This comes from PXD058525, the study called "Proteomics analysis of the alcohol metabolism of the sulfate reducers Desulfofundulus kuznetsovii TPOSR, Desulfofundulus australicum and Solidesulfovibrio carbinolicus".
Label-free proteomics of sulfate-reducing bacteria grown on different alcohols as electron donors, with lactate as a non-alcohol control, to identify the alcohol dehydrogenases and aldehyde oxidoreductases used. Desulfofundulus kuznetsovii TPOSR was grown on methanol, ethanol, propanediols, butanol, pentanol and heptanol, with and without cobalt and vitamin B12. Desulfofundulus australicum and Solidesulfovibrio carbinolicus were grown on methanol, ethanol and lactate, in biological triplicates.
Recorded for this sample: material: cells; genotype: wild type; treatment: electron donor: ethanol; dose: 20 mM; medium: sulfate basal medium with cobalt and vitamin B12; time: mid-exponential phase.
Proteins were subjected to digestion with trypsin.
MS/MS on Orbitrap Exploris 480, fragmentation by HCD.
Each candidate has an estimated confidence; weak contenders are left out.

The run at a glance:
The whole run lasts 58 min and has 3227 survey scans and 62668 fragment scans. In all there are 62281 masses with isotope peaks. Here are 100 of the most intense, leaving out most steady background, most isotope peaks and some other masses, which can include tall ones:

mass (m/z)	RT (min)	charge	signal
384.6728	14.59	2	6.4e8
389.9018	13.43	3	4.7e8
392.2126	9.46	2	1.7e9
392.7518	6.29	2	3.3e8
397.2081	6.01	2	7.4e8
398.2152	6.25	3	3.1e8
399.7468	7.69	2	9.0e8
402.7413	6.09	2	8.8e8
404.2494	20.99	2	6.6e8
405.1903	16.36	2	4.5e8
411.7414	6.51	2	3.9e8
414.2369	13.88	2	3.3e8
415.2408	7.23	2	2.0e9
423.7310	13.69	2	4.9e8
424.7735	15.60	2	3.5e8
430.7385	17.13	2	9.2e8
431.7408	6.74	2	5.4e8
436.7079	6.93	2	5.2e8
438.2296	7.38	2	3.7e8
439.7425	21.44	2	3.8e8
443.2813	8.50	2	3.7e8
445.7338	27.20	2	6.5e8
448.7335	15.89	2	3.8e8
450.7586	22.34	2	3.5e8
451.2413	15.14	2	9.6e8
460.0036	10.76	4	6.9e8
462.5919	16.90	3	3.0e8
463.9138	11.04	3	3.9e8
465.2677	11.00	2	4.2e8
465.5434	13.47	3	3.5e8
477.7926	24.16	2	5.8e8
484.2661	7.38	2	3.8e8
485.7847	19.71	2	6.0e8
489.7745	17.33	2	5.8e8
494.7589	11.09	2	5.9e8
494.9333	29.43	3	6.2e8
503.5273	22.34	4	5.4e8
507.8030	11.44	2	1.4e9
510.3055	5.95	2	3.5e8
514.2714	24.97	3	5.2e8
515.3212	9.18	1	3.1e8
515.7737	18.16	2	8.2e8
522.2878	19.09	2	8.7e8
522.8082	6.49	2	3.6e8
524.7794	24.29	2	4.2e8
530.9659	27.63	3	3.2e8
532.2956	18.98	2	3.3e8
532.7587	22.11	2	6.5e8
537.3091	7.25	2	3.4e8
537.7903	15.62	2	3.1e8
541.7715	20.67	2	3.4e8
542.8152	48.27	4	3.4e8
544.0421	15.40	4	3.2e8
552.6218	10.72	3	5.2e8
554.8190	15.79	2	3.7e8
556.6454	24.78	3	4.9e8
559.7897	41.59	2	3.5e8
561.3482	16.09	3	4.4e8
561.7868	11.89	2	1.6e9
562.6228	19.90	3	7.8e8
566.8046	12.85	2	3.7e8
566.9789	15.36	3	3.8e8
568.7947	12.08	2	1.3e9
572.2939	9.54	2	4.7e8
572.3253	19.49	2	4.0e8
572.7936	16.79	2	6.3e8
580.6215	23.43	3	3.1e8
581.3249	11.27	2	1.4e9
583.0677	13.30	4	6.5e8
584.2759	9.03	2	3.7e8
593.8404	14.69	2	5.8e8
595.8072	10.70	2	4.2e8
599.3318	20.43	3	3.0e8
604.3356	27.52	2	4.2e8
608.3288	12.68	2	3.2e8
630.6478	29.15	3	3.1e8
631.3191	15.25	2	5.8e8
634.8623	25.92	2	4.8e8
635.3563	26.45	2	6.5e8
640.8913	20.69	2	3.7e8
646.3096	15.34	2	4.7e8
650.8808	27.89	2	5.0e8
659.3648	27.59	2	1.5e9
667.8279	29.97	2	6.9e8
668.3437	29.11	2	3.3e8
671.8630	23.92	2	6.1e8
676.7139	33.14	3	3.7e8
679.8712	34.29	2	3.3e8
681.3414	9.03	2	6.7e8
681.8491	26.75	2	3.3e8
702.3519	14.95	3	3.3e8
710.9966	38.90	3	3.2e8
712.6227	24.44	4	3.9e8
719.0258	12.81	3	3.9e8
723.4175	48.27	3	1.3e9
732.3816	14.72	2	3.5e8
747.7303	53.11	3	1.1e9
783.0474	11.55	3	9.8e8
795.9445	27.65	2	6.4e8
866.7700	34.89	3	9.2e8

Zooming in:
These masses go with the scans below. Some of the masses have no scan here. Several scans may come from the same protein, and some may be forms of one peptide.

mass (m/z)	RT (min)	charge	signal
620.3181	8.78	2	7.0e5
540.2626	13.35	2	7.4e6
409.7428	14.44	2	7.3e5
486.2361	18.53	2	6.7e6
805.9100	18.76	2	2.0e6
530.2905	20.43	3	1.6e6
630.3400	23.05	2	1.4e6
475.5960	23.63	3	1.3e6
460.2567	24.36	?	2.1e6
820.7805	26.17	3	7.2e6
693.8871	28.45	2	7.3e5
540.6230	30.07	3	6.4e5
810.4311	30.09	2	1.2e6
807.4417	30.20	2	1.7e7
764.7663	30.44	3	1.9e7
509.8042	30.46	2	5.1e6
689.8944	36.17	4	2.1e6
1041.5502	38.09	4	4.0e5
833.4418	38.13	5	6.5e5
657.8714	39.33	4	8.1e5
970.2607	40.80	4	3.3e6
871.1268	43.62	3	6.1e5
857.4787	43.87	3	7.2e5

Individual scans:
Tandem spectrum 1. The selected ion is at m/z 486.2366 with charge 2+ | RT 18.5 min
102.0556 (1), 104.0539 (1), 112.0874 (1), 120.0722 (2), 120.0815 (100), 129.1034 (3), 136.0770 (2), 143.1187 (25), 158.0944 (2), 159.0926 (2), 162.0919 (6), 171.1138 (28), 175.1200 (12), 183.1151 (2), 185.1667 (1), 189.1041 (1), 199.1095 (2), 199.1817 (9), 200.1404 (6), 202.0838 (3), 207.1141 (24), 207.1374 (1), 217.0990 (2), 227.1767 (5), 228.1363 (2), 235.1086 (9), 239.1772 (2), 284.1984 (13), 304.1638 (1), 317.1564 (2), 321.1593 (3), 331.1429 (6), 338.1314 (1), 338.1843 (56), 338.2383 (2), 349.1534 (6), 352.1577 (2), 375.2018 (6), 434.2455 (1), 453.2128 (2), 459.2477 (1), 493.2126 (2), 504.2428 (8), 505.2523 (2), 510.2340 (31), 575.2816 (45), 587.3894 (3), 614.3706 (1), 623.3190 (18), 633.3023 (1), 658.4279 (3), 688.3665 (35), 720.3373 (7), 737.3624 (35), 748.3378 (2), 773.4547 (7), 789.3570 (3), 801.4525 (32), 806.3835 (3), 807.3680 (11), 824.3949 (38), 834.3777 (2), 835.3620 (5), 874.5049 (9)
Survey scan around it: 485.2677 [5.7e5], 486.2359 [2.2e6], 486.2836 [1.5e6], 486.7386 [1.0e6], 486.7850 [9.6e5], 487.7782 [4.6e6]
Peak assignments: 175.12 y1, 338.18 y2, 453.21 y3, 510.23 y4, 623.32 y5, 737.36 y6, 824.39 y7, 235.11 b2, 349.15 b3, 158.09 y1-NH3, 493.21 y4-NH3, 720.34 y6-NH3, 806.38 y7-H2O, 807.37 y7-NH3, 217.10 b2-H2O, 331.14 b3-H2O, 207.11 a2, 321.16 a3, 200.14 int NL-CO, 202.08 int SN, 228.14 int NL, 112.09 R-NH3 immonium, 120.08 F immonium, 136.08 Y immonium
Call: FSNLGDYR
Reliability: 99%
Source protein: P-type Zn(2+) transporter (C3Y92_13170, A0A4P6HM71, Solidesulfovibrio carbinolicus)
Probably mixed in: AVLLAEAER [z=2] - 171.11 b2, 284.20 b3, 304.16 y2, 375.20 y3, 504.24 y4, 575.28 y5, 688.37 y6, 801.45 y7

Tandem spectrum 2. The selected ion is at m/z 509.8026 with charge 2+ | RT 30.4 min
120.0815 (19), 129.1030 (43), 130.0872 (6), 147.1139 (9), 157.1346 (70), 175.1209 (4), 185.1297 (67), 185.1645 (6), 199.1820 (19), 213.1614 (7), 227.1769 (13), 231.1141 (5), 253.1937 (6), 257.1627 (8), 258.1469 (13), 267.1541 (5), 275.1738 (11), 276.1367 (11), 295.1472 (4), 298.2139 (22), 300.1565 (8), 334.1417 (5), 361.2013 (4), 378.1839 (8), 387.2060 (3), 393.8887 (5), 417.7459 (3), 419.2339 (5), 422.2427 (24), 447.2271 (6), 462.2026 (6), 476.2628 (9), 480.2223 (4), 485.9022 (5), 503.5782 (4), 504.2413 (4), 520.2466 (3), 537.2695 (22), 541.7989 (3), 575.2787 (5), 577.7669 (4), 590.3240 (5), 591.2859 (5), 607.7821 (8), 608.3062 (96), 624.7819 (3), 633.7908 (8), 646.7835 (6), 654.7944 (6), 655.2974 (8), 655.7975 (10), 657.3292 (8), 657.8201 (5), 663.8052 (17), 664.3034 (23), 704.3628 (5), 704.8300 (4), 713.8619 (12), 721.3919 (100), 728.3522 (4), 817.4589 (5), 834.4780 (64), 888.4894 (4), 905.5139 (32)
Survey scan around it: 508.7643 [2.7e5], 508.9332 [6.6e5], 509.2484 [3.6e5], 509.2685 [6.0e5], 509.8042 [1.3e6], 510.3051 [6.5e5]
Peak assignments: 147.11 y1, 275.17 y2, 422.24 y3, 537.27 y4, 608.31 y5, 721.39 y6, 361.20 y6²⁺, 834.48 y7, 417.75 y7²⁺, 905.51 y8, 185.13 b2, 298.21 b3, 129.10 y1-H2O, 130.09 y1-NH3, 257.16 y2-H2O, 258.15 y2-NH3, 520.25 y4-NH3, 591.29 y5-NH3, 704.36 y6-NH3, 817.46 y7-NH3, 888.49 y8-NH3, 157.13 a2, 199.18 int IL-CO, 227.18 int IL, 276.14 int FQ, 300.16 int LAD, 334.14 int ADF, 447.23 int LADF, 462.20 int ADFQ, 120.08 F immonium
Call: LAILADFQK
Reliability: 99%
Source protein: P-type Zn(2+) transporter (C3Y92_13170, A0A4P6HM71, Solidesulfovibrio carbinolicus)

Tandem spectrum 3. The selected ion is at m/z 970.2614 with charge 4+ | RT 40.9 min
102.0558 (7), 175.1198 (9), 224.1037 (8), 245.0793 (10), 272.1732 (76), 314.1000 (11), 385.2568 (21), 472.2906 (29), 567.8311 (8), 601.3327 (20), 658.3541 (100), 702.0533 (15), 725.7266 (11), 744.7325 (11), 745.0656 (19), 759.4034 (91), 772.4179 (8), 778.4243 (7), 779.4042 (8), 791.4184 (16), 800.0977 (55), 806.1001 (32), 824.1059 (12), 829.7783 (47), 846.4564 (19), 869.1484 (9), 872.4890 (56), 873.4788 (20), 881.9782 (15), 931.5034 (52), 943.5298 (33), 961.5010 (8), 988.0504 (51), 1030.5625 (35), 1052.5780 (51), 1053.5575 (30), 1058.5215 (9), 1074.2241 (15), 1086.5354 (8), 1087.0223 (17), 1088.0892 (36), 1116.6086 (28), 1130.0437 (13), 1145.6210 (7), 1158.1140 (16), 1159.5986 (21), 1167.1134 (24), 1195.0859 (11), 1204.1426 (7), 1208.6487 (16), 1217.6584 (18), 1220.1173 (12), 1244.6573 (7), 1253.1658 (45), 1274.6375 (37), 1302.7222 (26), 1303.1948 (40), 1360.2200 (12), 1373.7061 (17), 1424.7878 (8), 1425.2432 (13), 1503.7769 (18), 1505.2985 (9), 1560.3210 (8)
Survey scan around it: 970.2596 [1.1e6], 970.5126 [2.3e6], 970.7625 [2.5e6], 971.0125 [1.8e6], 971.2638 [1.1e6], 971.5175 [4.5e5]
Peak assignments: 175.12 y1, 272.17 y2, 385.26 y3, 472.29 y4, 601.33 y5, 658.35 y6, 759.40 y7, 872.49 y8, 943.53 y9, 1030.56 y10, 1159.60 y11, 1274.64 y12, 1373.71 y13, 846.46 b16²⁺, 881.98 b17²⁺, 931.50 b18²⁺, 988.05 b19²⁺, 1052.58 b20²⁺, 702.05 b20³⁺, 1088.09 b21²⁺, 725.73 b21³⁺, 1116.61 b22²⁺, 744.73 b22³⁺, 1167.11 b23²⁺, 778.42 b23³⁺, 1217.66 b24²⁺, 1253.17 b25²⁺, 1302.72 b26²⁺, 1360.22 b27²⁺, 1503.78 b30²⁺, 1560.32 b31²⁺, 1074.22 b32³⁺, 1158.11 b23-H2O²⁺, 1208.65 b24-H2O²⁺, 1244.66 b25-NH3²⁺, 245.08 int DE, 102.06 E immonium, 745.07 b22³⁺ M+1
Call: AGDVVMVRPGERIPVDAVIEAGTTAVDESALTGESLPR
Reliability: 99%
Source protein: P-type Zn(2+) transporter (C3Y92_13170, A0A4P6HM71, Solidesulfovibrio carbinolicus)

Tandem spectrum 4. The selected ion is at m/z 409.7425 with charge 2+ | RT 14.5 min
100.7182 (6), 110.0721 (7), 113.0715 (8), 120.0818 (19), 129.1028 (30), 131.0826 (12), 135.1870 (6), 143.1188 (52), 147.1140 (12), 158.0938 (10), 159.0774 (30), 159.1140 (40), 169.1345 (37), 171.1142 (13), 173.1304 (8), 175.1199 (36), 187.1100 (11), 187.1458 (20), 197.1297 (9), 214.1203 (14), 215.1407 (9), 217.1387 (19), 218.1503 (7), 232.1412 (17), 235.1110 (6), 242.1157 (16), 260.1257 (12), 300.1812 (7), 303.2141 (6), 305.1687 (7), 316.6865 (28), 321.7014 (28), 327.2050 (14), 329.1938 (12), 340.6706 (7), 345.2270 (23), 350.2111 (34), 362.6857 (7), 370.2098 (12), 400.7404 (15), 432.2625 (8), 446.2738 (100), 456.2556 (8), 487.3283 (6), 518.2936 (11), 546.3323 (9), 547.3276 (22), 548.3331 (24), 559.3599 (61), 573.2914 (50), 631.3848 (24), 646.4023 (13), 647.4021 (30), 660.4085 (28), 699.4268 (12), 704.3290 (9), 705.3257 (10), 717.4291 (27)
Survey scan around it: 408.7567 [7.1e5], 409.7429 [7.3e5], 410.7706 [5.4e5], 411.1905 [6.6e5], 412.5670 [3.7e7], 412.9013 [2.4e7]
Peak assignments: 175.12 y1, 232.14 y2, 345.23 y3, 446.27 y4, 559.36 y5, 660.41 y6, 717.43 y7, 159.08 b2, 260.13 b3, 158.09 y1-NH3, 321.70 y6-H2O²⁺, 350.21 y7-H2O²⁺, 242.12 b3-H2O, 131.08 a2, 400.74 p-H2O²⁺, 143.12 int LG-CO, 171.11 int LG, 187.15 int TL-CO, 197.13 int TL-H2O, 215.14 int TL
Call: TGTLTLGR
Reliability: 99%
Source protein: P-type Zn(2+) transporter (C3Y92_13170, A0A4P6HM71, Solidesulfovibrio carbinolicus)

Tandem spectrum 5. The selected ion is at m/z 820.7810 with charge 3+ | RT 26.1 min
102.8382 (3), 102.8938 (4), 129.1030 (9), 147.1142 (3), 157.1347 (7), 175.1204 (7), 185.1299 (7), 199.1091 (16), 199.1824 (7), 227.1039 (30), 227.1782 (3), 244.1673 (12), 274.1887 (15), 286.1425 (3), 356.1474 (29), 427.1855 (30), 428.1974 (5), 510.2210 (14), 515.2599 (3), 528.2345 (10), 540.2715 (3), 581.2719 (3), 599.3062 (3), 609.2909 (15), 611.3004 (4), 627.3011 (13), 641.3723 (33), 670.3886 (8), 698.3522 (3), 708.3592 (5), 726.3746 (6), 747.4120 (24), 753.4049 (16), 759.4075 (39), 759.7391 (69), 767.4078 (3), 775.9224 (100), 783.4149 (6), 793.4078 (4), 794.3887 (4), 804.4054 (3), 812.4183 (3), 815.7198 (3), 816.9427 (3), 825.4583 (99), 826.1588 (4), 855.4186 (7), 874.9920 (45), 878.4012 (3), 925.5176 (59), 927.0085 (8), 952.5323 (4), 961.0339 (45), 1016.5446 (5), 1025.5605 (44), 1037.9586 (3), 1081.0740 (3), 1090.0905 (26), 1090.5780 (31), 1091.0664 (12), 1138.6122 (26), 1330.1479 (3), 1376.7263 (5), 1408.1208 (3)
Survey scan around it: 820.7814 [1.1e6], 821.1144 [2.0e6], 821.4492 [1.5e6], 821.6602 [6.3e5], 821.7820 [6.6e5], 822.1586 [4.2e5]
Peak assignments: 175.12 y1, 274.19 y2, 670.39 y6, 641.37 y12²⁺, 747.41 y14²⁺, 775.92 y15²⁺, 825.46 y16²⁺, 874.99 y17²⁺, 925.52 y18²⁺, 961.03 y19²⁺, 1025.56 y20²⁺, 1090.09 y21²⁺, 1138.61 y22²⁺, 759.41 y22³⁺, 185.13 b2, 540.27 b5, 611.30 b6, 767.41 y15-NH3²⁺, 816.94 y16-NH3²⁺, 952.53 y19-NH3²⁺, 1016.54 y20-H2O²⁺, 1081.07 y21-H2O²⁺, 793.41 b8-H2O, 157.13 a2, 199.11 int PE-CO, 227.10 int PE, 356.15 int PEE, 427.19 int APEE, 528.23 int PEEAT, 627.30 int PEEATV, 759.74 y22³⁺ M+1
Call: LAPEEATVVGPDGAERVVPVAEVR
Reliability: 99%
Source protein: P-type Zn(2+) transporter (C3Y92_13170, A0A4P6HM71, Solidesulfovibrio carbinolicus)

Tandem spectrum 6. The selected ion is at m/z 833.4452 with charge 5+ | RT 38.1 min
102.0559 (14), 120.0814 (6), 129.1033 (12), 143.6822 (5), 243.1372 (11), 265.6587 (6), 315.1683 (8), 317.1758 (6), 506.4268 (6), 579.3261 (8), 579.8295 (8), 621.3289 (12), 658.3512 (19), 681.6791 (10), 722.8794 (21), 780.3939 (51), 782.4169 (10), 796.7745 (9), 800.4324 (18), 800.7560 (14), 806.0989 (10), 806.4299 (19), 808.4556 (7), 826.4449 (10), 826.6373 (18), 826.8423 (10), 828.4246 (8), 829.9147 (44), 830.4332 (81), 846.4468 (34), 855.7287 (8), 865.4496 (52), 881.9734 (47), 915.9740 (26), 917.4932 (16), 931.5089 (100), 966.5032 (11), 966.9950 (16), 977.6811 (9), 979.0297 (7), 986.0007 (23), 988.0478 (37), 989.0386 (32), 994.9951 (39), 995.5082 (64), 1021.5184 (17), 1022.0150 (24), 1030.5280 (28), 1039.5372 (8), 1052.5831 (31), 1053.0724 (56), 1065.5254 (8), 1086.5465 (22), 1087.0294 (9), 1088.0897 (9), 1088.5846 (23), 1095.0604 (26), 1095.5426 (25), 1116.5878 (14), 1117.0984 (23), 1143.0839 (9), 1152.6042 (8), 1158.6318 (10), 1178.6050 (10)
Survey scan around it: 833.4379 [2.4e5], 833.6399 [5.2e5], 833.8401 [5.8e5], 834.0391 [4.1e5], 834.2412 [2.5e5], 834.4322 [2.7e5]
Against scan 3, the neutral mass is about 285.17 Da heavier. Shared peaks include that scan's b16²⁺, b17²⁺, b18²⁺, b19²⁺, b20²⁺, b21²⁺ and b22²⁺.
Peak assignments: 315.17 y8³⁺, 579.33 y10²⁺, 658.35 y12²⁺, 722.88 y13²⁺, 780.39 y14²⁺, 829.91 y15²⁺, 865.45 y16²⁺, 915.97 y17²⁺, 966.50 y18²⁺, 995.00 y19²⁺, 1030.53 y20²⁺, 1095.06 y21²⁺, 828.42 b8, 846.45 b16²⁺, 881.97 b17²⁺, 931.51 b18²⁺, 621.33 b18³⁺, 988.05 b19²⁺, 1052.58 b20²⁺, 1088.09 b21²⁺, 1116.59 b22²⁺, 986.00 y19-H2O²⁺, 1021.52 y20-H2O²⁺, 1022.02 y20-NH3²⁺, 1086.55 y21-NH3²⁺, 1143.08 y22-NH3²⁺, 979.03 b19-H2O²⁺, 1158.63 b23-NH3²⁺, 243.14 int IE, 102.06 E immonium, 579.83 y10²⁺ M+1, 1117.10 b22²⁺ M+1
Call: AGDVVMVRPGERIPVDAVIEAGTTAVDESALTGESLPRER
Reliability: 90%
Source protein: P-type Zn(2+) transporter (C3Y92_13170, A0A4P6HM71, Solidesulfovibrio carbinolicus)

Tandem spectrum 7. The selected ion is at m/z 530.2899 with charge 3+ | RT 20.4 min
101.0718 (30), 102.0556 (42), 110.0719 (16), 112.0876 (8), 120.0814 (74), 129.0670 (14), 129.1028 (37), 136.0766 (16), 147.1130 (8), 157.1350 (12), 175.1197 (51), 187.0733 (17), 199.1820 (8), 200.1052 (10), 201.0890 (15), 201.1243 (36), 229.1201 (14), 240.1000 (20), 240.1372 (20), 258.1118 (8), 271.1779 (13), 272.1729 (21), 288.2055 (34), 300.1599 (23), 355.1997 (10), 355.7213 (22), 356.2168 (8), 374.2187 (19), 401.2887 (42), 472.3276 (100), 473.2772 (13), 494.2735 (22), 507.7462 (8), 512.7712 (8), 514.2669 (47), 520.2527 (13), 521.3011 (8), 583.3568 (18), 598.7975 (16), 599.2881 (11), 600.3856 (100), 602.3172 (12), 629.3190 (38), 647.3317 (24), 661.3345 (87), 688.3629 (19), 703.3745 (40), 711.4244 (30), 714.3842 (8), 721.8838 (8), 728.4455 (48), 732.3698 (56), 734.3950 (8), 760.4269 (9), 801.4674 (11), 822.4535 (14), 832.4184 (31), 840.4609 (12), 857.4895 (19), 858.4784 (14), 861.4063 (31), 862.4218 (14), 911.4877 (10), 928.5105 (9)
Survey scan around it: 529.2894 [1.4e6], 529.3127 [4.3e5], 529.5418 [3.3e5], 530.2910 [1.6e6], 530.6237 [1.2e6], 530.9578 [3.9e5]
Peak assignments: 175.12 y1, 288.21 y2, 401.29 y3, 472.33 y4, 600.39 y5, 728.45 y6, 857.49 y7, 514.27 b5, 661.33 b6, 732.37 b7, 861.41 b8, 271.18 y2-NH3, 583.36 y5-NH3, 711.42 y6-NH3, 356.22 y6-NH3²⁺, 840.46 y7-NH3, 721.88 y13-H2O²⁺, 240.14 b2-NH3, 187.07 int GE, 200.11 int QA, 201.09 int EA, 240.10 int EQ-H2O, 258.11 int EQ, 101.07 Q immonium, 102.06 E immonium, 112.09 R-NH3 immonium, 120.08 F immonium
Call: KQGEAFAEQQALLR
Reliability: 99%
Source protein: DsrE/DsrF-like family protein (C3Y92_11585, A0A4P6HKY6, Solidesulfovibrio carbinolicus)

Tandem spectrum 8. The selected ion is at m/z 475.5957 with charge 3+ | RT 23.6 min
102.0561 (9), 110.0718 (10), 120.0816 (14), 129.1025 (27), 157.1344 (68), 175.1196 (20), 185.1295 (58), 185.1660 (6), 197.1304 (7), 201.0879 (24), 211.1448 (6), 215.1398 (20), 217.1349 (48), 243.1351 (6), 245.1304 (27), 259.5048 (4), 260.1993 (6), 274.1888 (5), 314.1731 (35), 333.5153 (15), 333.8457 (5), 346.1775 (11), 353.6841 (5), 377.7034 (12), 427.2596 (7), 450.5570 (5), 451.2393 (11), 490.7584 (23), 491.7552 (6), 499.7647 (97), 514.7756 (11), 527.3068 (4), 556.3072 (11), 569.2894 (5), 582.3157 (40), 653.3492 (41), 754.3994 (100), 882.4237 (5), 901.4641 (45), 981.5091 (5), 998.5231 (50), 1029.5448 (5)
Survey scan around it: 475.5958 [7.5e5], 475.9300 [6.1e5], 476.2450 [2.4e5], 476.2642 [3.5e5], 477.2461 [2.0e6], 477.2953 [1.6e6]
Peak assignments: 175.12 y1, 274.19 y2, 582.32 y5, 653.35 y6, 754.40 y7, 377.70 y7²⁺, 901.46 y8, 451.24 y8²⁺, 998.52 y9, 499.76 y9²⁺, 556.31 y10²⁺, 185.13 b2, 314.17 b3, 427.26 b4, 490.76 y9-H2O²⁺, 157.13 a2, 201.09 int AE, 211.14 int LP, 215.14 int EL-CO, 217.13 int PF-CO, 243.14 int EL, 245.13 int PF, 346.18 int PFT, 102.06 E immonium, 110.07 H immonium, 120.08 F immonium
Call: LAELPFTAGNHVR
Reliability: 99%
Source protein: Cardiolipin synthase (cls, A0A4P6HL53, Solidesulfovibrio carbinolicus)

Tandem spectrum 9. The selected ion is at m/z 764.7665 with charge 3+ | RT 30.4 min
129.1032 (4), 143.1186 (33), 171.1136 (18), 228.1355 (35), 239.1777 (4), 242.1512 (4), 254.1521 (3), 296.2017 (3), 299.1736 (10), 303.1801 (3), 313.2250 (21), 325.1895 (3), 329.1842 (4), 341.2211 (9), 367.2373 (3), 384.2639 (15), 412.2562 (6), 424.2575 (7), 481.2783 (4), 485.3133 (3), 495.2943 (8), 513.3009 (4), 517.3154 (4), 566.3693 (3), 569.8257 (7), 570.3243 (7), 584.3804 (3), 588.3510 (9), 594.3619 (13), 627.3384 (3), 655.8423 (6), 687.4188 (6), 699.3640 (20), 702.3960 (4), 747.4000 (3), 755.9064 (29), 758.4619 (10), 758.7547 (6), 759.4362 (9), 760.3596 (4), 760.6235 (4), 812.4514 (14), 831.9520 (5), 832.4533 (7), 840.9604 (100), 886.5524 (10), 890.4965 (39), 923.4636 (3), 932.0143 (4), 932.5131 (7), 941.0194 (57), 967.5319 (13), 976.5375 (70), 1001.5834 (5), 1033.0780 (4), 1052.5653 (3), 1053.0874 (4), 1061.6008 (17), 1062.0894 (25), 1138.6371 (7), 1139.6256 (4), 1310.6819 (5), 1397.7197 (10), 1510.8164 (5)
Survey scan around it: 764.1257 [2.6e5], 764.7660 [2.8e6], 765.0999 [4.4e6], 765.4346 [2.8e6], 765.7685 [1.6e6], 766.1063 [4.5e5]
Peak assignments: 303.18 y3, 517.32 y5, 588.35 y6, 687.42 y7, 758.46 y8, 886.55 y9, 1001.58 y10, 1138.64 y11, 569.83 y11²⁺, 627.34 y12²⁺, 1310.68 y13, 655.84 y13²⁺, 1397.72 y14, 699.36 y14²⁺, 1510.82 y15, 755.91 y15²⁺, 812.45 y16²⁺, 840.96 y17²⁺, 890.50 y18²⁺, 941.02 y19²⁺, 976.54 y20²⁺, 1033.08 y21²⁺, 1061.60 y22²⁺, 171.11 b2, 228.14 b3, 341.22 b4, 412.26 b5, 513.30 b6, 747.40 y15-NH3²⁺, 831.95 y17-H2O²⁺, 832.45 y17-NH3²⁺, 932.01 y19-H2O²⁺, 932.51 y19-NH3²⁺, 967.53 y20-H2O²⁺, 1053.09 y22-NH3²⁺, 495.29 b6-H2O, 594.36 b7-H2O, 143.12 a2, 313.23 a4, 384.26 a5, 485.31 a6, 758.75 p-H2O³⁺, 242.15 int GLA, 329.18 int ATVG, 570.32 y11²⁺ M+1
Call: GLGLATVGILSGDHDKAVATLAGR
Reliability: 99%
Source protein: P-type Zn(2+) transporter (C3Y92_13170, A0A4P6HM71, Solidesulfovibrio carbinolicus)

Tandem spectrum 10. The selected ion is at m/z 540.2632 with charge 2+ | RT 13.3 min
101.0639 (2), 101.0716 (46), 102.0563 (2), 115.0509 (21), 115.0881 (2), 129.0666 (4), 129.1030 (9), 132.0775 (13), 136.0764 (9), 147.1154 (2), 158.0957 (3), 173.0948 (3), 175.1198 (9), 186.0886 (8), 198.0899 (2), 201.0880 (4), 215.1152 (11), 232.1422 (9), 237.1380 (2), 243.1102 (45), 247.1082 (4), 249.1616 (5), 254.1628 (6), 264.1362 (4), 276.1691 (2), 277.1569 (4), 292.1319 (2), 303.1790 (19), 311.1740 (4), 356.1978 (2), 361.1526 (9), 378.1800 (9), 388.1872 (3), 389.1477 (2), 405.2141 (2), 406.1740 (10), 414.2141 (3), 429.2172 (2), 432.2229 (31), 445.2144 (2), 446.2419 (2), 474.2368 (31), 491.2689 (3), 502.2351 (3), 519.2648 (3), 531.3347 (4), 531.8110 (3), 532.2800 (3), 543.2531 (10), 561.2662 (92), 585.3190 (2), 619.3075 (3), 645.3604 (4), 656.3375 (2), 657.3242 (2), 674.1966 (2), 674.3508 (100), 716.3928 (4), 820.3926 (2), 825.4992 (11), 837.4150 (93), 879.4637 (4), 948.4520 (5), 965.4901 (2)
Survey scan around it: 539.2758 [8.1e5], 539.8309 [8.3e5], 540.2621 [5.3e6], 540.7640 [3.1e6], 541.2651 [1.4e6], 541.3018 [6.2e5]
Peak assignments: 175.12 y1, 232.14 y2, 303.18 y3, 432.22 y4, 561.27 y5, 674.35 y6, 837.42 y7, 115.05 b2, 243.11 b3, 406.17 b4, 519.26 b5, 158.10 y1-NH3, 414.21 y4-H2O, 543.25 y5-H2O, 656.34 y6-H2O, 657.32 y6-NH3, 820.39 y7-NH3, 948.45 y8-NH3, 474.24 y8-H2O²⁺, 389.15 b4-NH3, 502.24 b5-NH3, 215.12 a3, 378.18 a4, 129.07 int AG, 173.09 int EA-CO, 186.09 int GQ, 201.09 int EA, 249.16 int YL-CO, 264.14 int QY-CO, 277.16 int YL, 292.13 int QY, 405.21 int QYL, 101.07 Q immonium, 102.06 E immonium, 136.08 Y immonium
Call: GGQYLEEAGR
Reliability: 99%
Source protein: P-type Zn(2+) transporter (C3Y92_13170, A0A4P6HM71, Solidesulfovibrio carbinolicus)

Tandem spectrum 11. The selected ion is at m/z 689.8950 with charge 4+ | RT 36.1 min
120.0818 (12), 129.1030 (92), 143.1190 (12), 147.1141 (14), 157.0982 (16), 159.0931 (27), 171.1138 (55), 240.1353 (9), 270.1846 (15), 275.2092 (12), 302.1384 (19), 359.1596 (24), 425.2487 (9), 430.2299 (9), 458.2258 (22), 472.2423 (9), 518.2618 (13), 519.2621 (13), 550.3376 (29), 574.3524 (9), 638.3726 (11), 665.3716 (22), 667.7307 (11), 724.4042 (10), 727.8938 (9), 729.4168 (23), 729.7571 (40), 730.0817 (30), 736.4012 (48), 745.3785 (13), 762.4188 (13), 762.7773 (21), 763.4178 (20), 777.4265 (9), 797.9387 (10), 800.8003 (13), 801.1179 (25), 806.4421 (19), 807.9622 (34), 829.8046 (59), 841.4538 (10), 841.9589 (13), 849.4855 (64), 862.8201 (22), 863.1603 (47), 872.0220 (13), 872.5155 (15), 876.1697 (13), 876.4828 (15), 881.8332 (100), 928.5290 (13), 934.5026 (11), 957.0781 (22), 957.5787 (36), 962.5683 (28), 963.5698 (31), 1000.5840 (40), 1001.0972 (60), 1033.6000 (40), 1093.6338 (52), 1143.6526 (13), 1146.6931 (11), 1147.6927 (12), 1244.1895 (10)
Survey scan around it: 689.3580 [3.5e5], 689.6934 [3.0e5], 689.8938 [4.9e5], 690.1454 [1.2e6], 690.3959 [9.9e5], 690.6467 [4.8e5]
Peak assignments: 147.11 y1, 275.21 y2, 550.34 y4, 665.37 y5, 736.40 y6, 849.49 y7, 425.25 y7²⁺, 962.57 y8, 1033.60 y9, 1146.69 y10, 807.96 y14²⁺, 872.02 y15²⁺, 957.08 y17²⁺, 638.37 y17³⁺, 1000.58 y18²⁺, 1093.63 y19²⁺, 729.42 y19³⁺, 800.80 y21³⁺, 1244.19 y22²⁺, 829.80 y22³⁺, 862.82 y23³⁺, 881.83 y24³⁺, 171.11 b2, 270.18 b3, 472.24 b5, 129.10 y1-H2O, 143.12 a2, 157.10 int GV, 302.14 int VSD, 359.16 int GVSD, 519.26 int DFQK, 120.08 F immonium, 159.09 W immonium, 729.76 y19³⁺ M+1, 863.16 y23³⁺ M+1, 957.58 y17²⁺ M+1, 963.57 y8 M+1, 1147.69 y10 M+1
Call: IGVSDVWSGLKPQDKLAILADFQKK
Reliability: 99%
Source protein: P-type Zn(2+) transporter (C3Y92_13170, A0A4P6HM71, Solidesulfovibrio carbinolicus)

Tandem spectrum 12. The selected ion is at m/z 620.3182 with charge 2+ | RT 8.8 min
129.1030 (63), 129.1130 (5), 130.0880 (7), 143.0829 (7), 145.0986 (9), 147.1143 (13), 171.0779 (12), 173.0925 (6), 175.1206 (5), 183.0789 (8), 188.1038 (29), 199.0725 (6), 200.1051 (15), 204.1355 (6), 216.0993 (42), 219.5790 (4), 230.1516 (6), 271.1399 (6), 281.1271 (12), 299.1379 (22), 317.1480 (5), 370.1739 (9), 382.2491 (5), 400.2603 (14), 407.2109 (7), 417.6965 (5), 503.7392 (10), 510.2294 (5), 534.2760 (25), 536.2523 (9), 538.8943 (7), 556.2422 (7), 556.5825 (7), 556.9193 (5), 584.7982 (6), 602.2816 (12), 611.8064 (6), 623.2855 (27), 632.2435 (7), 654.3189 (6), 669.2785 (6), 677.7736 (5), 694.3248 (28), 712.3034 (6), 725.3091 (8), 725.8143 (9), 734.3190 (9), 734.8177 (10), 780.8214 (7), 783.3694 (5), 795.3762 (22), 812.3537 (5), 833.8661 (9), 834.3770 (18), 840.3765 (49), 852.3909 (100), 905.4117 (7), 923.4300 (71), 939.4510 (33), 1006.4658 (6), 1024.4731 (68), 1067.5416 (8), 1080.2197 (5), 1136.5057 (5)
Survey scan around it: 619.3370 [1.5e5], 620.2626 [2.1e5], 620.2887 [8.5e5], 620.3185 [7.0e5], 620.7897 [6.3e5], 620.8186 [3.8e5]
Peak assignments: 147.11 y1, 204.14 y2, 654.32 y6, 783.37 y7, 840.38 y8, 939.45 y9, 1067.54 y10, 534.28 y10²⁺, 584.80 y11²⁺, 173.09 b2, 400.26 b4, 129.10 y1-H2O, 130.09 y1-NH3, 382.25 b4-H2O, 145.10 a2, 611.81 p-NH3²⁺
Call: ATKVGEDSTFGK
Reliability: 99%
Source protein: P-type Zn(2+) transporter (C3Y92_13170, A0A4P6HM71, Solidesulfovibrio carbinolicus)

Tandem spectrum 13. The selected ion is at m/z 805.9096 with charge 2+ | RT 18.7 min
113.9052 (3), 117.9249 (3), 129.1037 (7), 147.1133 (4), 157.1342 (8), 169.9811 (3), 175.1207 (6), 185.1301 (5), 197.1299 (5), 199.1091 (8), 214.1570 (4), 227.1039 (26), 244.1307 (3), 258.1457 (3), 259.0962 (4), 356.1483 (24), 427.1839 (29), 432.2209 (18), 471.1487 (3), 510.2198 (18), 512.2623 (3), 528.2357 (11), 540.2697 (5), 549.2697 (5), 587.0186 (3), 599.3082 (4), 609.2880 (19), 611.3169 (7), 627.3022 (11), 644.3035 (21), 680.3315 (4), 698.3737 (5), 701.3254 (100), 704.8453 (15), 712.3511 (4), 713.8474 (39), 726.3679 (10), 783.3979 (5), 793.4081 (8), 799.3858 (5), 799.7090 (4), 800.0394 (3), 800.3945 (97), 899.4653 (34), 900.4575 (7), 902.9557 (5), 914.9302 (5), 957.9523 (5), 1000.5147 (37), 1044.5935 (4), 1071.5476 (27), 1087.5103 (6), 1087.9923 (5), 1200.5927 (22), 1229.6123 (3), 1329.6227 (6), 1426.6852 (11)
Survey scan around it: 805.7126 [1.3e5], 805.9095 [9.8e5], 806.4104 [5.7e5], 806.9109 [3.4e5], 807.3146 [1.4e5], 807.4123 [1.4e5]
Against scan 5, this peptide measures about 849.52 Da lighter. Shared peaks include scan 5's b2, b5 and y1. Moved by the same mass, divided by the ion's charge: scan 5's y22²⁺ to 713.85 (y14²⁺ here).
Peak assignments: 175.12 y1, 432.22 y4, 644.30 y6, 701.33 y7, 800.39 y8, 899.47 y9, 1000.51 y10, 1071.55 y11, 1200.59 y12, 1329.62 y13, 1426.69 y14, 713.85 y14²⁺, 185.13 b2, 540.27 b5, 712.35 b7, 704.85 y14-H2O²⁺, 793.41 b8-H2O, 157.13 a2, 199.11 int PE-CO, 227.10 int PE, 259.10 int EE, 356.15 int PEE, 427.18 int APEE, 528.24 int PEEAT, 627.30 int PEEATV
Call: LAPEEATVVGPDGAER
Reliability: 99%
Source protein: P-type Zn(2+) transporter (C3Y92_13170, A0A4P6HM71, Solidesulfovibrio carbinolicus)

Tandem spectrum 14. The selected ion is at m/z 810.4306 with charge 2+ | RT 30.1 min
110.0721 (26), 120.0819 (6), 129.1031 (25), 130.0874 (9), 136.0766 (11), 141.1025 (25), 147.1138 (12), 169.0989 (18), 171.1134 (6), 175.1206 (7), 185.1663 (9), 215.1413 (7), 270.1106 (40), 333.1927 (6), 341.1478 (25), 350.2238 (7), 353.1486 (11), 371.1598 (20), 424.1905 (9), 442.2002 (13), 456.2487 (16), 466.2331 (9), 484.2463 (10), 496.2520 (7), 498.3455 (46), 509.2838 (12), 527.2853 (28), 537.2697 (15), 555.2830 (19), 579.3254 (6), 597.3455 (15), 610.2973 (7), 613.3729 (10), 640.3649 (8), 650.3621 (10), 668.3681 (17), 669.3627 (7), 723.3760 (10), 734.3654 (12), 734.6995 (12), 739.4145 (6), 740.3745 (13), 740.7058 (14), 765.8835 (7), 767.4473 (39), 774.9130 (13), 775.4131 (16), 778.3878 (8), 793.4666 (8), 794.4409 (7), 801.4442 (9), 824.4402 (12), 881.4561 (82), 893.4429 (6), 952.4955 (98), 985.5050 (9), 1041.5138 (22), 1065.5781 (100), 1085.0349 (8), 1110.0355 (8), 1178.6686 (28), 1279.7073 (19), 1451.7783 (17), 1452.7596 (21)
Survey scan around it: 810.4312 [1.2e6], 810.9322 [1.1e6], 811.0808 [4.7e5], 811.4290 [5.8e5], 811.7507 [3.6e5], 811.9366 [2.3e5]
Peak assignments: 175.12 y1, 333.19 y3, 496.25 y4, 610.30 y5, 723.38 y6, 824.44 y7, 881.46 y8, 952.50 y9, 1065.58 y10, 1178.67 y11, 1279.71 y12, 640.36 y12²⁺, 1451.78 y14, 774.91 y15²⁺, 169.10 b2, 341.15 b4, 442.20 b5, 555.28 b6, 668.37 b7, 739.41 b8, 424.19 b5-H2O, 537.27 b6-H2O, 650.36 b7-H2O, 141.10 a2, 527.29 a6, 215.14 int TI, 270.11 int PGD, 371.16 int PGDT, 484.25 int PGDTI, 136.08 Y immonium, 775.41 y15²⁺ M+1
Call: APGDTILAGTLNYTGR
Reliability: 99%
Source protein: P-type Zn(2+) transporter (C3Y92_13170, A0A4P6HM71, Solidesulfovibrio carbinolicus)

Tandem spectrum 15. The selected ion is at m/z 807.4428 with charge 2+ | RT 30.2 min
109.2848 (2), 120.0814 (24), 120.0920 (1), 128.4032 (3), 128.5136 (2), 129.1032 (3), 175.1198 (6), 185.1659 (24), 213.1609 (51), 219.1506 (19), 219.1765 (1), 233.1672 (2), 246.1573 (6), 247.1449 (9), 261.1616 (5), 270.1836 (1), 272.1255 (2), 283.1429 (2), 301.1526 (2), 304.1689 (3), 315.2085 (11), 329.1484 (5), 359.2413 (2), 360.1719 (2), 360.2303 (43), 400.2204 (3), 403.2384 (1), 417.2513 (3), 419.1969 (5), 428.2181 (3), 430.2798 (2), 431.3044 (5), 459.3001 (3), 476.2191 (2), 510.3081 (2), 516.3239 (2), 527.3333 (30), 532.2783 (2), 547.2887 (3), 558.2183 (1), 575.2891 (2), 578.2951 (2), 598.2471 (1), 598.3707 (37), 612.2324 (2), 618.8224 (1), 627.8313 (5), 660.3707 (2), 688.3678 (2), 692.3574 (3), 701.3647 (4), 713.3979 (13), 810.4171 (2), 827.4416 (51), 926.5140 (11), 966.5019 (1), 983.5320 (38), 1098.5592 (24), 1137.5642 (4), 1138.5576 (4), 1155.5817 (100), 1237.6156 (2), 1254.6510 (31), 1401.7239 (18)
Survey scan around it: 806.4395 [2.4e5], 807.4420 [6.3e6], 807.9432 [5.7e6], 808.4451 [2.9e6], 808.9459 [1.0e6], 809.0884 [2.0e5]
Peak assignments: 175.12 y1, 246.16 y2, 359.24 y3, 430.28 y4, 527.33 y5, 598.37 y6, 713.40 y7, 827.44 y8, 926.51 y9, 983.53 y10, 1098.56 y11, 1155.58 y12, 578.30 y12²⁺, 1254.65 y13, 627.83 y13²⁺, 1401.72 y14, 701.36 y14²⁺, 213.16 b2, 360.23 b3, 459.30 b4, 516.32 b5, 688.37 b7, 510.31 y5-NH3, 810.42 y8-NH3, 966.50 y10-NH3, 1137.56 y12-H2O, 1138.56 y12-NH3, 618.82 y13-H2O²⁺, 692.36 y14-H2O²⁺, 185.17 a2, 431.30 a4, 660.37 a7, 219.15 int FV-CO, 233.17 int LF-CO, 247.14 int FV, 261.16 int LF, 272.13 int VGD, 304.17 int FVG, 329.15 int VND, 417.25 int LFVG, 419.20 int FVGD, 120.08 F immonium
Call: VLFVGDGVNDAPALAR
Reliability: 99%
Source protein: P-type Zn(2+) transporter (C3Y92_13170, A0A4P6HM71, Solidesulfovibrio carbinolicus)

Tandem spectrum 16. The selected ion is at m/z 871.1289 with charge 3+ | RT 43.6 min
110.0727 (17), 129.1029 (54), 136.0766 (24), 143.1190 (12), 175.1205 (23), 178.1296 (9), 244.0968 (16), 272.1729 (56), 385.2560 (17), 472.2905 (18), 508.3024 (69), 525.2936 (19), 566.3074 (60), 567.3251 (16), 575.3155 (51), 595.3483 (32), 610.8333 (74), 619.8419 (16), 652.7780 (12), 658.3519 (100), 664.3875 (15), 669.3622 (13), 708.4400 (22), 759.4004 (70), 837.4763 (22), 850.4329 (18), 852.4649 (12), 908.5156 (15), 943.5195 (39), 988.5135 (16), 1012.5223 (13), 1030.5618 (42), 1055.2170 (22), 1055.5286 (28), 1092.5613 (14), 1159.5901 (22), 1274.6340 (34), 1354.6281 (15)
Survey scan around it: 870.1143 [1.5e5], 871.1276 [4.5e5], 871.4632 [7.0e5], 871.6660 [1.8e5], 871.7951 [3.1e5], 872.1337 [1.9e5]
Relative to scan 3, this peptide measures about 1266.65 Da lighter. Shared peaks include that scan's y3, y4, y6, y7, y9, y10, y11 and y12.
Peak assignments: 175.12 y1, 272.17 y2, 385.26 y3, 472.29 y4, 658.35 y6, 759.40 y7, 943.52 y9, 1030.56 y10, 1159.59 y11, 1274.63 y12, 595.35 b6, 708.44 b7, 837.48 b8, 908.52 b9
Call: IPVDAVIEAGTTAVDESALTGESLPR
Reliability: 99%
Source protein: P-type Zn(2+) transporter (C3Y92_13170, A0A4P6HM71, Solidesulfovibrio carbinolicus)

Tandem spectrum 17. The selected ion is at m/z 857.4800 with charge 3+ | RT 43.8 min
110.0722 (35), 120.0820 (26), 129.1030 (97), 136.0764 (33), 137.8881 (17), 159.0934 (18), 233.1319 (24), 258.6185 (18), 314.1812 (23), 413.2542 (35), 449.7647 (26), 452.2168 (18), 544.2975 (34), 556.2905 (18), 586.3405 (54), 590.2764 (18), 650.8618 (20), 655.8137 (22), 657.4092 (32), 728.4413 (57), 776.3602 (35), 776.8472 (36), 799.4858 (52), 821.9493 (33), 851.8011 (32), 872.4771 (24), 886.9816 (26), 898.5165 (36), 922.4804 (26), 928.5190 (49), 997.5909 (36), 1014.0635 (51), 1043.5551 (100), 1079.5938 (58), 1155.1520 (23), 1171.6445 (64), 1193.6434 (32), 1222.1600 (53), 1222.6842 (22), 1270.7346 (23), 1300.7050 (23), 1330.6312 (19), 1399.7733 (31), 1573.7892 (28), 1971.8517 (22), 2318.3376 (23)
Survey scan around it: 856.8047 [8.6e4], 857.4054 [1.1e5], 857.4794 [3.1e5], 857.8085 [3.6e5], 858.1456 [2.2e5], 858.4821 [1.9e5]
Peak assignments: 657.41 y7, 728.44 y8, 799.49 y9, 928.52 y10, 1043.56 y11, 1171.64 y12, 586.34 y12²⁺, 1270.73 y13, 1573.79 y16, 872.48 y18²⁺, 1014.06 y21²⁺, 1079.59 y22²⁺, 314.18 b4, 413.25 b5, 544.30 b6, 898.52 b10, 449.76 b10²⁺, 997.59 b11, 1300.71 b14, 650.86 b14²⁺, 1399.77 b15, 821.95 b17²⁺, 851.80 p-NH3³⁺
Call: KGGAVMGLLAVSDTVKDEAAAAVAGLR
Reliability: 99%
Source protein: P-type Zn(2+) transporter (C3Y92_13170, A0A4P6HM71, Solidesulfovibrio carbinolicus)

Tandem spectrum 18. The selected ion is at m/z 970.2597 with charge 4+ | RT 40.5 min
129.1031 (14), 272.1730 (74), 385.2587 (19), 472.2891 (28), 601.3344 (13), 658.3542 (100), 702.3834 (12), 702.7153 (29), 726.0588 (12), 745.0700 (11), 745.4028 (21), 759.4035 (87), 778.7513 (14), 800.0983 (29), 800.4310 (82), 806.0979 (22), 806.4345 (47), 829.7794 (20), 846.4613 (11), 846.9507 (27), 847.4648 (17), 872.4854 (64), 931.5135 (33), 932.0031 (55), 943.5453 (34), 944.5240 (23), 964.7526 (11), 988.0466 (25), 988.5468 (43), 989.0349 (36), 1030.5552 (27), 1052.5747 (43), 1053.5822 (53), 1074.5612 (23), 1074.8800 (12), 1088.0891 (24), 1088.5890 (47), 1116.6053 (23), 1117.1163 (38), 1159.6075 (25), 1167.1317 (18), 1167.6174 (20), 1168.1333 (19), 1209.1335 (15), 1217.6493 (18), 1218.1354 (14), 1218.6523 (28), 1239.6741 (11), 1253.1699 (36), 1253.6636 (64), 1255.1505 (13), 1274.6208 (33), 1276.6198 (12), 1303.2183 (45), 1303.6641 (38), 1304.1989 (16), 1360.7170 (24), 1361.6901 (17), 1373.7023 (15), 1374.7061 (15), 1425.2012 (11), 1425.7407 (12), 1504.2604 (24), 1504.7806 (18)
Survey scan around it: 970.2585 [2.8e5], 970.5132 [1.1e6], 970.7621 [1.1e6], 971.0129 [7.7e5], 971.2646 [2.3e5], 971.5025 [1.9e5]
The same precursor as scan 3 and at about the same time. Shared peaks include that scan's y6, y7, y8, y9, y10, y11, y12 and y13.
Peak assignments: 272.17 y2, 385.26 y3, 472.29 y4, 601.33 y5, 658.35 y6, 759.40 y7, 872.49 y8, 943.55 y9, 1030.56 y10, 1159.61 y11, 1274.62 y12, 1373.70 y13, 846.46 b16²⁺, 931.51 b18²⁺, 988.05 b19²⁺, 1052.57 b20²⁺, 1088.09 b21²⁺, 1116.61 b22²⁺, 1167.13 b23²⁺, 1217.65 b24²⁺, 1253.17 b25²⁺, 1209.13 b24-NH3²⁺, 988.55 b19²⁺ M+1, 1088.59 b21²⁺ M+1, 1117.12 b22²⁺ M+1, 1253.66 b25²⁺ M+1, 1374.71 y13 M+1
Call: AGDVVMVRPGERIPVDAVIEAGTTAVDESALTGESLPR
Reliability: 99%
Source protein: P-type Zn(2+) transporter (C3Y92_13170, A0A4P6HM71, Solidesulfovibrio carbinolicus)

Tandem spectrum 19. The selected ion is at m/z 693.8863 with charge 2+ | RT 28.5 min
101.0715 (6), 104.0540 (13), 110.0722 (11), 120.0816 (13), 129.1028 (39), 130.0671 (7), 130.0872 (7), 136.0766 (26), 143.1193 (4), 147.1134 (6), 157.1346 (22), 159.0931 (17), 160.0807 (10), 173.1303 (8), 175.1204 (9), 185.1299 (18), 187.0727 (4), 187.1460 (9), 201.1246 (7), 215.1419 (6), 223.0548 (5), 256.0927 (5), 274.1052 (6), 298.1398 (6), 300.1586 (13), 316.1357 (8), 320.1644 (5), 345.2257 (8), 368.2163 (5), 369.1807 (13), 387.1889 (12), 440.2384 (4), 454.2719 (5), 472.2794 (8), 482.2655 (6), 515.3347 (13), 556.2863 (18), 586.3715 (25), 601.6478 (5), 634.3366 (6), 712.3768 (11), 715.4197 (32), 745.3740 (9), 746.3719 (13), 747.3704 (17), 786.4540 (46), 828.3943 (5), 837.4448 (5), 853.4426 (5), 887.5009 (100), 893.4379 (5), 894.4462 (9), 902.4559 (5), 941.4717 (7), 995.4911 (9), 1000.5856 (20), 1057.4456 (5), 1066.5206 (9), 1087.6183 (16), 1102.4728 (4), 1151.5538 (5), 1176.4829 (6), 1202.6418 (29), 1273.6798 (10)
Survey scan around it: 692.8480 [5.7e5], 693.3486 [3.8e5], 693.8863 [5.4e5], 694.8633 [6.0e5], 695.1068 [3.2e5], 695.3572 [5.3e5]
Peak assignments: 175.12 y1, 345.23 y3, 515.33 y5, 586.37 y6, 715.42 y7, 786.45 y8, 887.50 y9, 1000.59 y10, 1087.62 y11, 1202.64 y12, 1273.68 y13, 185.13 b2, 300.16 b3, 387.19 b4, 369.18 b4-H2O, 482.27 b5-H2O, 157.13 a2, 173.13 int SL-CO, 187.07 int AD, 187.15 int LT-CO, 201.12 int SL, 215.14 int LT, 256.09 int ADS-H2O, 274.11 int ADS
Call: LADSLTAEAGLGLR
Reliability: 99%
Source protein: P-type Zn(2+) transporter (C3Y92_13170, A0A4P6HM71, Solidesulfovibrio carbinolicus)

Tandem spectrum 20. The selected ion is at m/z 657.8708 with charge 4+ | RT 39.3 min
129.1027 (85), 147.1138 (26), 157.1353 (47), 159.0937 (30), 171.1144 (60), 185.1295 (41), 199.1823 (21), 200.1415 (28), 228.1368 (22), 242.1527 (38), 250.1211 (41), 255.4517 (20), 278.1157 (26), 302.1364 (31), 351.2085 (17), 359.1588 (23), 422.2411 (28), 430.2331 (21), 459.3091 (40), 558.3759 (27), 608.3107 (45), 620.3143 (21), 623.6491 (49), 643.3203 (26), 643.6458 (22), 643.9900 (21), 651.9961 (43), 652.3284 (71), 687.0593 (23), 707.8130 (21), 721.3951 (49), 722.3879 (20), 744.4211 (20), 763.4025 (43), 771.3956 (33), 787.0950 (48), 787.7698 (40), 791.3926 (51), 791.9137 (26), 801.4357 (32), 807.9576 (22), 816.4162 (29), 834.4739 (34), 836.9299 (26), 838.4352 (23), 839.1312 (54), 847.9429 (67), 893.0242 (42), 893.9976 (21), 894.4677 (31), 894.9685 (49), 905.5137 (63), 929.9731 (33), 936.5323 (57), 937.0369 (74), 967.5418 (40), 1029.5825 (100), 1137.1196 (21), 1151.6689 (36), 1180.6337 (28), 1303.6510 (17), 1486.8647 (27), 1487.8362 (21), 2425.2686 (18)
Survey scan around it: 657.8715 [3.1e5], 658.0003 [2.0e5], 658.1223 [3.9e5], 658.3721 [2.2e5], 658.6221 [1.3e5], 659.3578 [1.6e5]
Against scan 11, the neutral mass is about 128.10 Da lighter. Recurring here: scan 11's b2 and y1. Moved by the same mass: scan 11's y4 to 422.24 (y3 here), y6 to 608.31 (y5 here), y7 to 721.40 (y6 here), y8 to 834.47 (y7 here), y9 to 905.51 (y8 here).
Peak assignments: 147.11 y1, 422.24 y3, 608.31 y5, 721.40 y6, 834.47 y7, 905.51 y8, 1486.86 y13, 807.96 y14²⁺, 893.02 y16²⁺, 936.53 y17²⁺, 1029.58 y18²⁺, 787.10 y21³⁺, 839.13 y23³⁺, 171.11 b2, 129.10 y1-H2O, 302.14 int VSD, 359.16 int GVSD, 159.09 W immonium, 937.04 y17²⁺ M+1
Call: IGVSDVWSGLKPQDKLAILADFQK
Reliability: 99%
Source protein: P-type Zn(2+) transporter (C3Y92_13170, A0A4P6HM71, Solidesulfovibrio carbinolicus)

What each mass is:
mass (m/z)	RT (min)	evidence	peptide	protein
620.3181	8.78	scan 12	ATKVGEDSTFGK	P-type Zn(2+) transporter (A0A4P6HM71)
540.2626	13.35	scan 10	GGQYLEEAGR	P-type Zn(2+) transporter (A0A4P6HM71)
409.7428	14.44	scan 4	TGTLTLGR	P-type Zn(2+) transporter (A0A4P6HM71)
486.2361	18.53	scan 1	FSNLGDYR	P-type Zn(2+) transporter (A0A4P6HM71)
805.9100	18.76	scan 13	LAPEEATVVGPDGAER	P-type Zn(2+) transporter (A0A4P6HM71)
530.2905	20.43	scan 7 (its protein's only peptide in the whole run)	KQGEAFAEQQALLR	DsrE/DsrF-like family protein (A0A4P6HKY6) (rests on one peptide)
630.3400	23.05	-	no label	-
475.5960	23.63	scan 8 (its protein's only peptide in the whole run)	LAELPFTAGNHVR	cls (rests on one peptide)
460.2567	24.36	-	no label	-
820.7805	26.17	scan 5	LAPEEATVVGPDGAERVVPVAEVR	P-type Zn(2+) transporter (A0A4P6HM71)
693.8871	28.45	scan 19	LADSLTAEAGLGLR	P-type Zn(2+) transporter (A0A4P6HM71)
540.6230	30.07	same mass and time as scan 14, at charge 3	APGDTILAGTLNYTGR	P-type Zn(2+) transporter (A0A4P6HM71)
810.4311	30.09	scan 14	APGDTILAGTLNYTGR	P-type Zn(2+) transporter (A0A4P6HM71)
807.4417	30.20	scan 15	VLFVGDGVNDAPALAR	P-type Zn(2+) transporter (A0A4P6HM71)
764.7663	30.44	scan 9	GLGLATVGILSGDHDKAVATLAGR	P-type Zn(2+) transporter (A0A4P6HM71)
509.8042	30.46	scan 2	LAILADFQK	P-type Zn(2+) transporter (A0A4P6HM71)
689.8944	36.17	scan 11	IGVSDVWSGLKPQDKLAILADFQKK	P-type Zn(2+) transporter (A0A4P6HM71)
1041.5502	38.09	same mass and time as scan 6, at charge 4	AGDVVMVRPGERIPVDAVIEAGTTAVDESALTGESLPRER	P-type Zn(2+) transporter (A0A4P6HM71)
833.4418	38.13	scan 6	AGDVVMVRPGERIPVDAVIEAGTTAVDESALTGESLPRER	P-type Zn(2+) transporter (A0A4P6HM71)
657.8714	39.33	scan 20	IGVSDVWSGLKPQDKLAILADFQK	P-type Zn(2+) transporter (A0A4P6HM71)
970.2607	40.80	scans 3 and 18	AGDVVMVRPGERIPVDAVIEAGTTAVDESALTGESLPR	P-type Zn(2+) transporter (A0A4P6HM71)
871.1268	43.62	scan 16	IPVDAVIEAGTTAVDESALTGESLPR	P-type Zn(2+) transporter (A0A4P6HM71)
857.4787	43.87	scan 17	KGGAVMGLLAVSDTVKDEAAAAVAGLR	P-type Zn(2+) transporter (A0A4P6HM71)

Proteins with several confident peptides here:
- Scans 1, 2, 3, 4, 5, 6, 9, 10, 11, 12, 13, 14, 15, 16, 17, 18, 19 and 20: 17 peptides of P-type Zn(2+) transporter (C3Y92_13170, A0A4P6HM71, Solidesulfovibrio carbinolicus). These scans cover residues 5-12, 126-205, 210-221, 304-313, 322-329, 378-391, 436-511 and 515-530 of its 634 residues.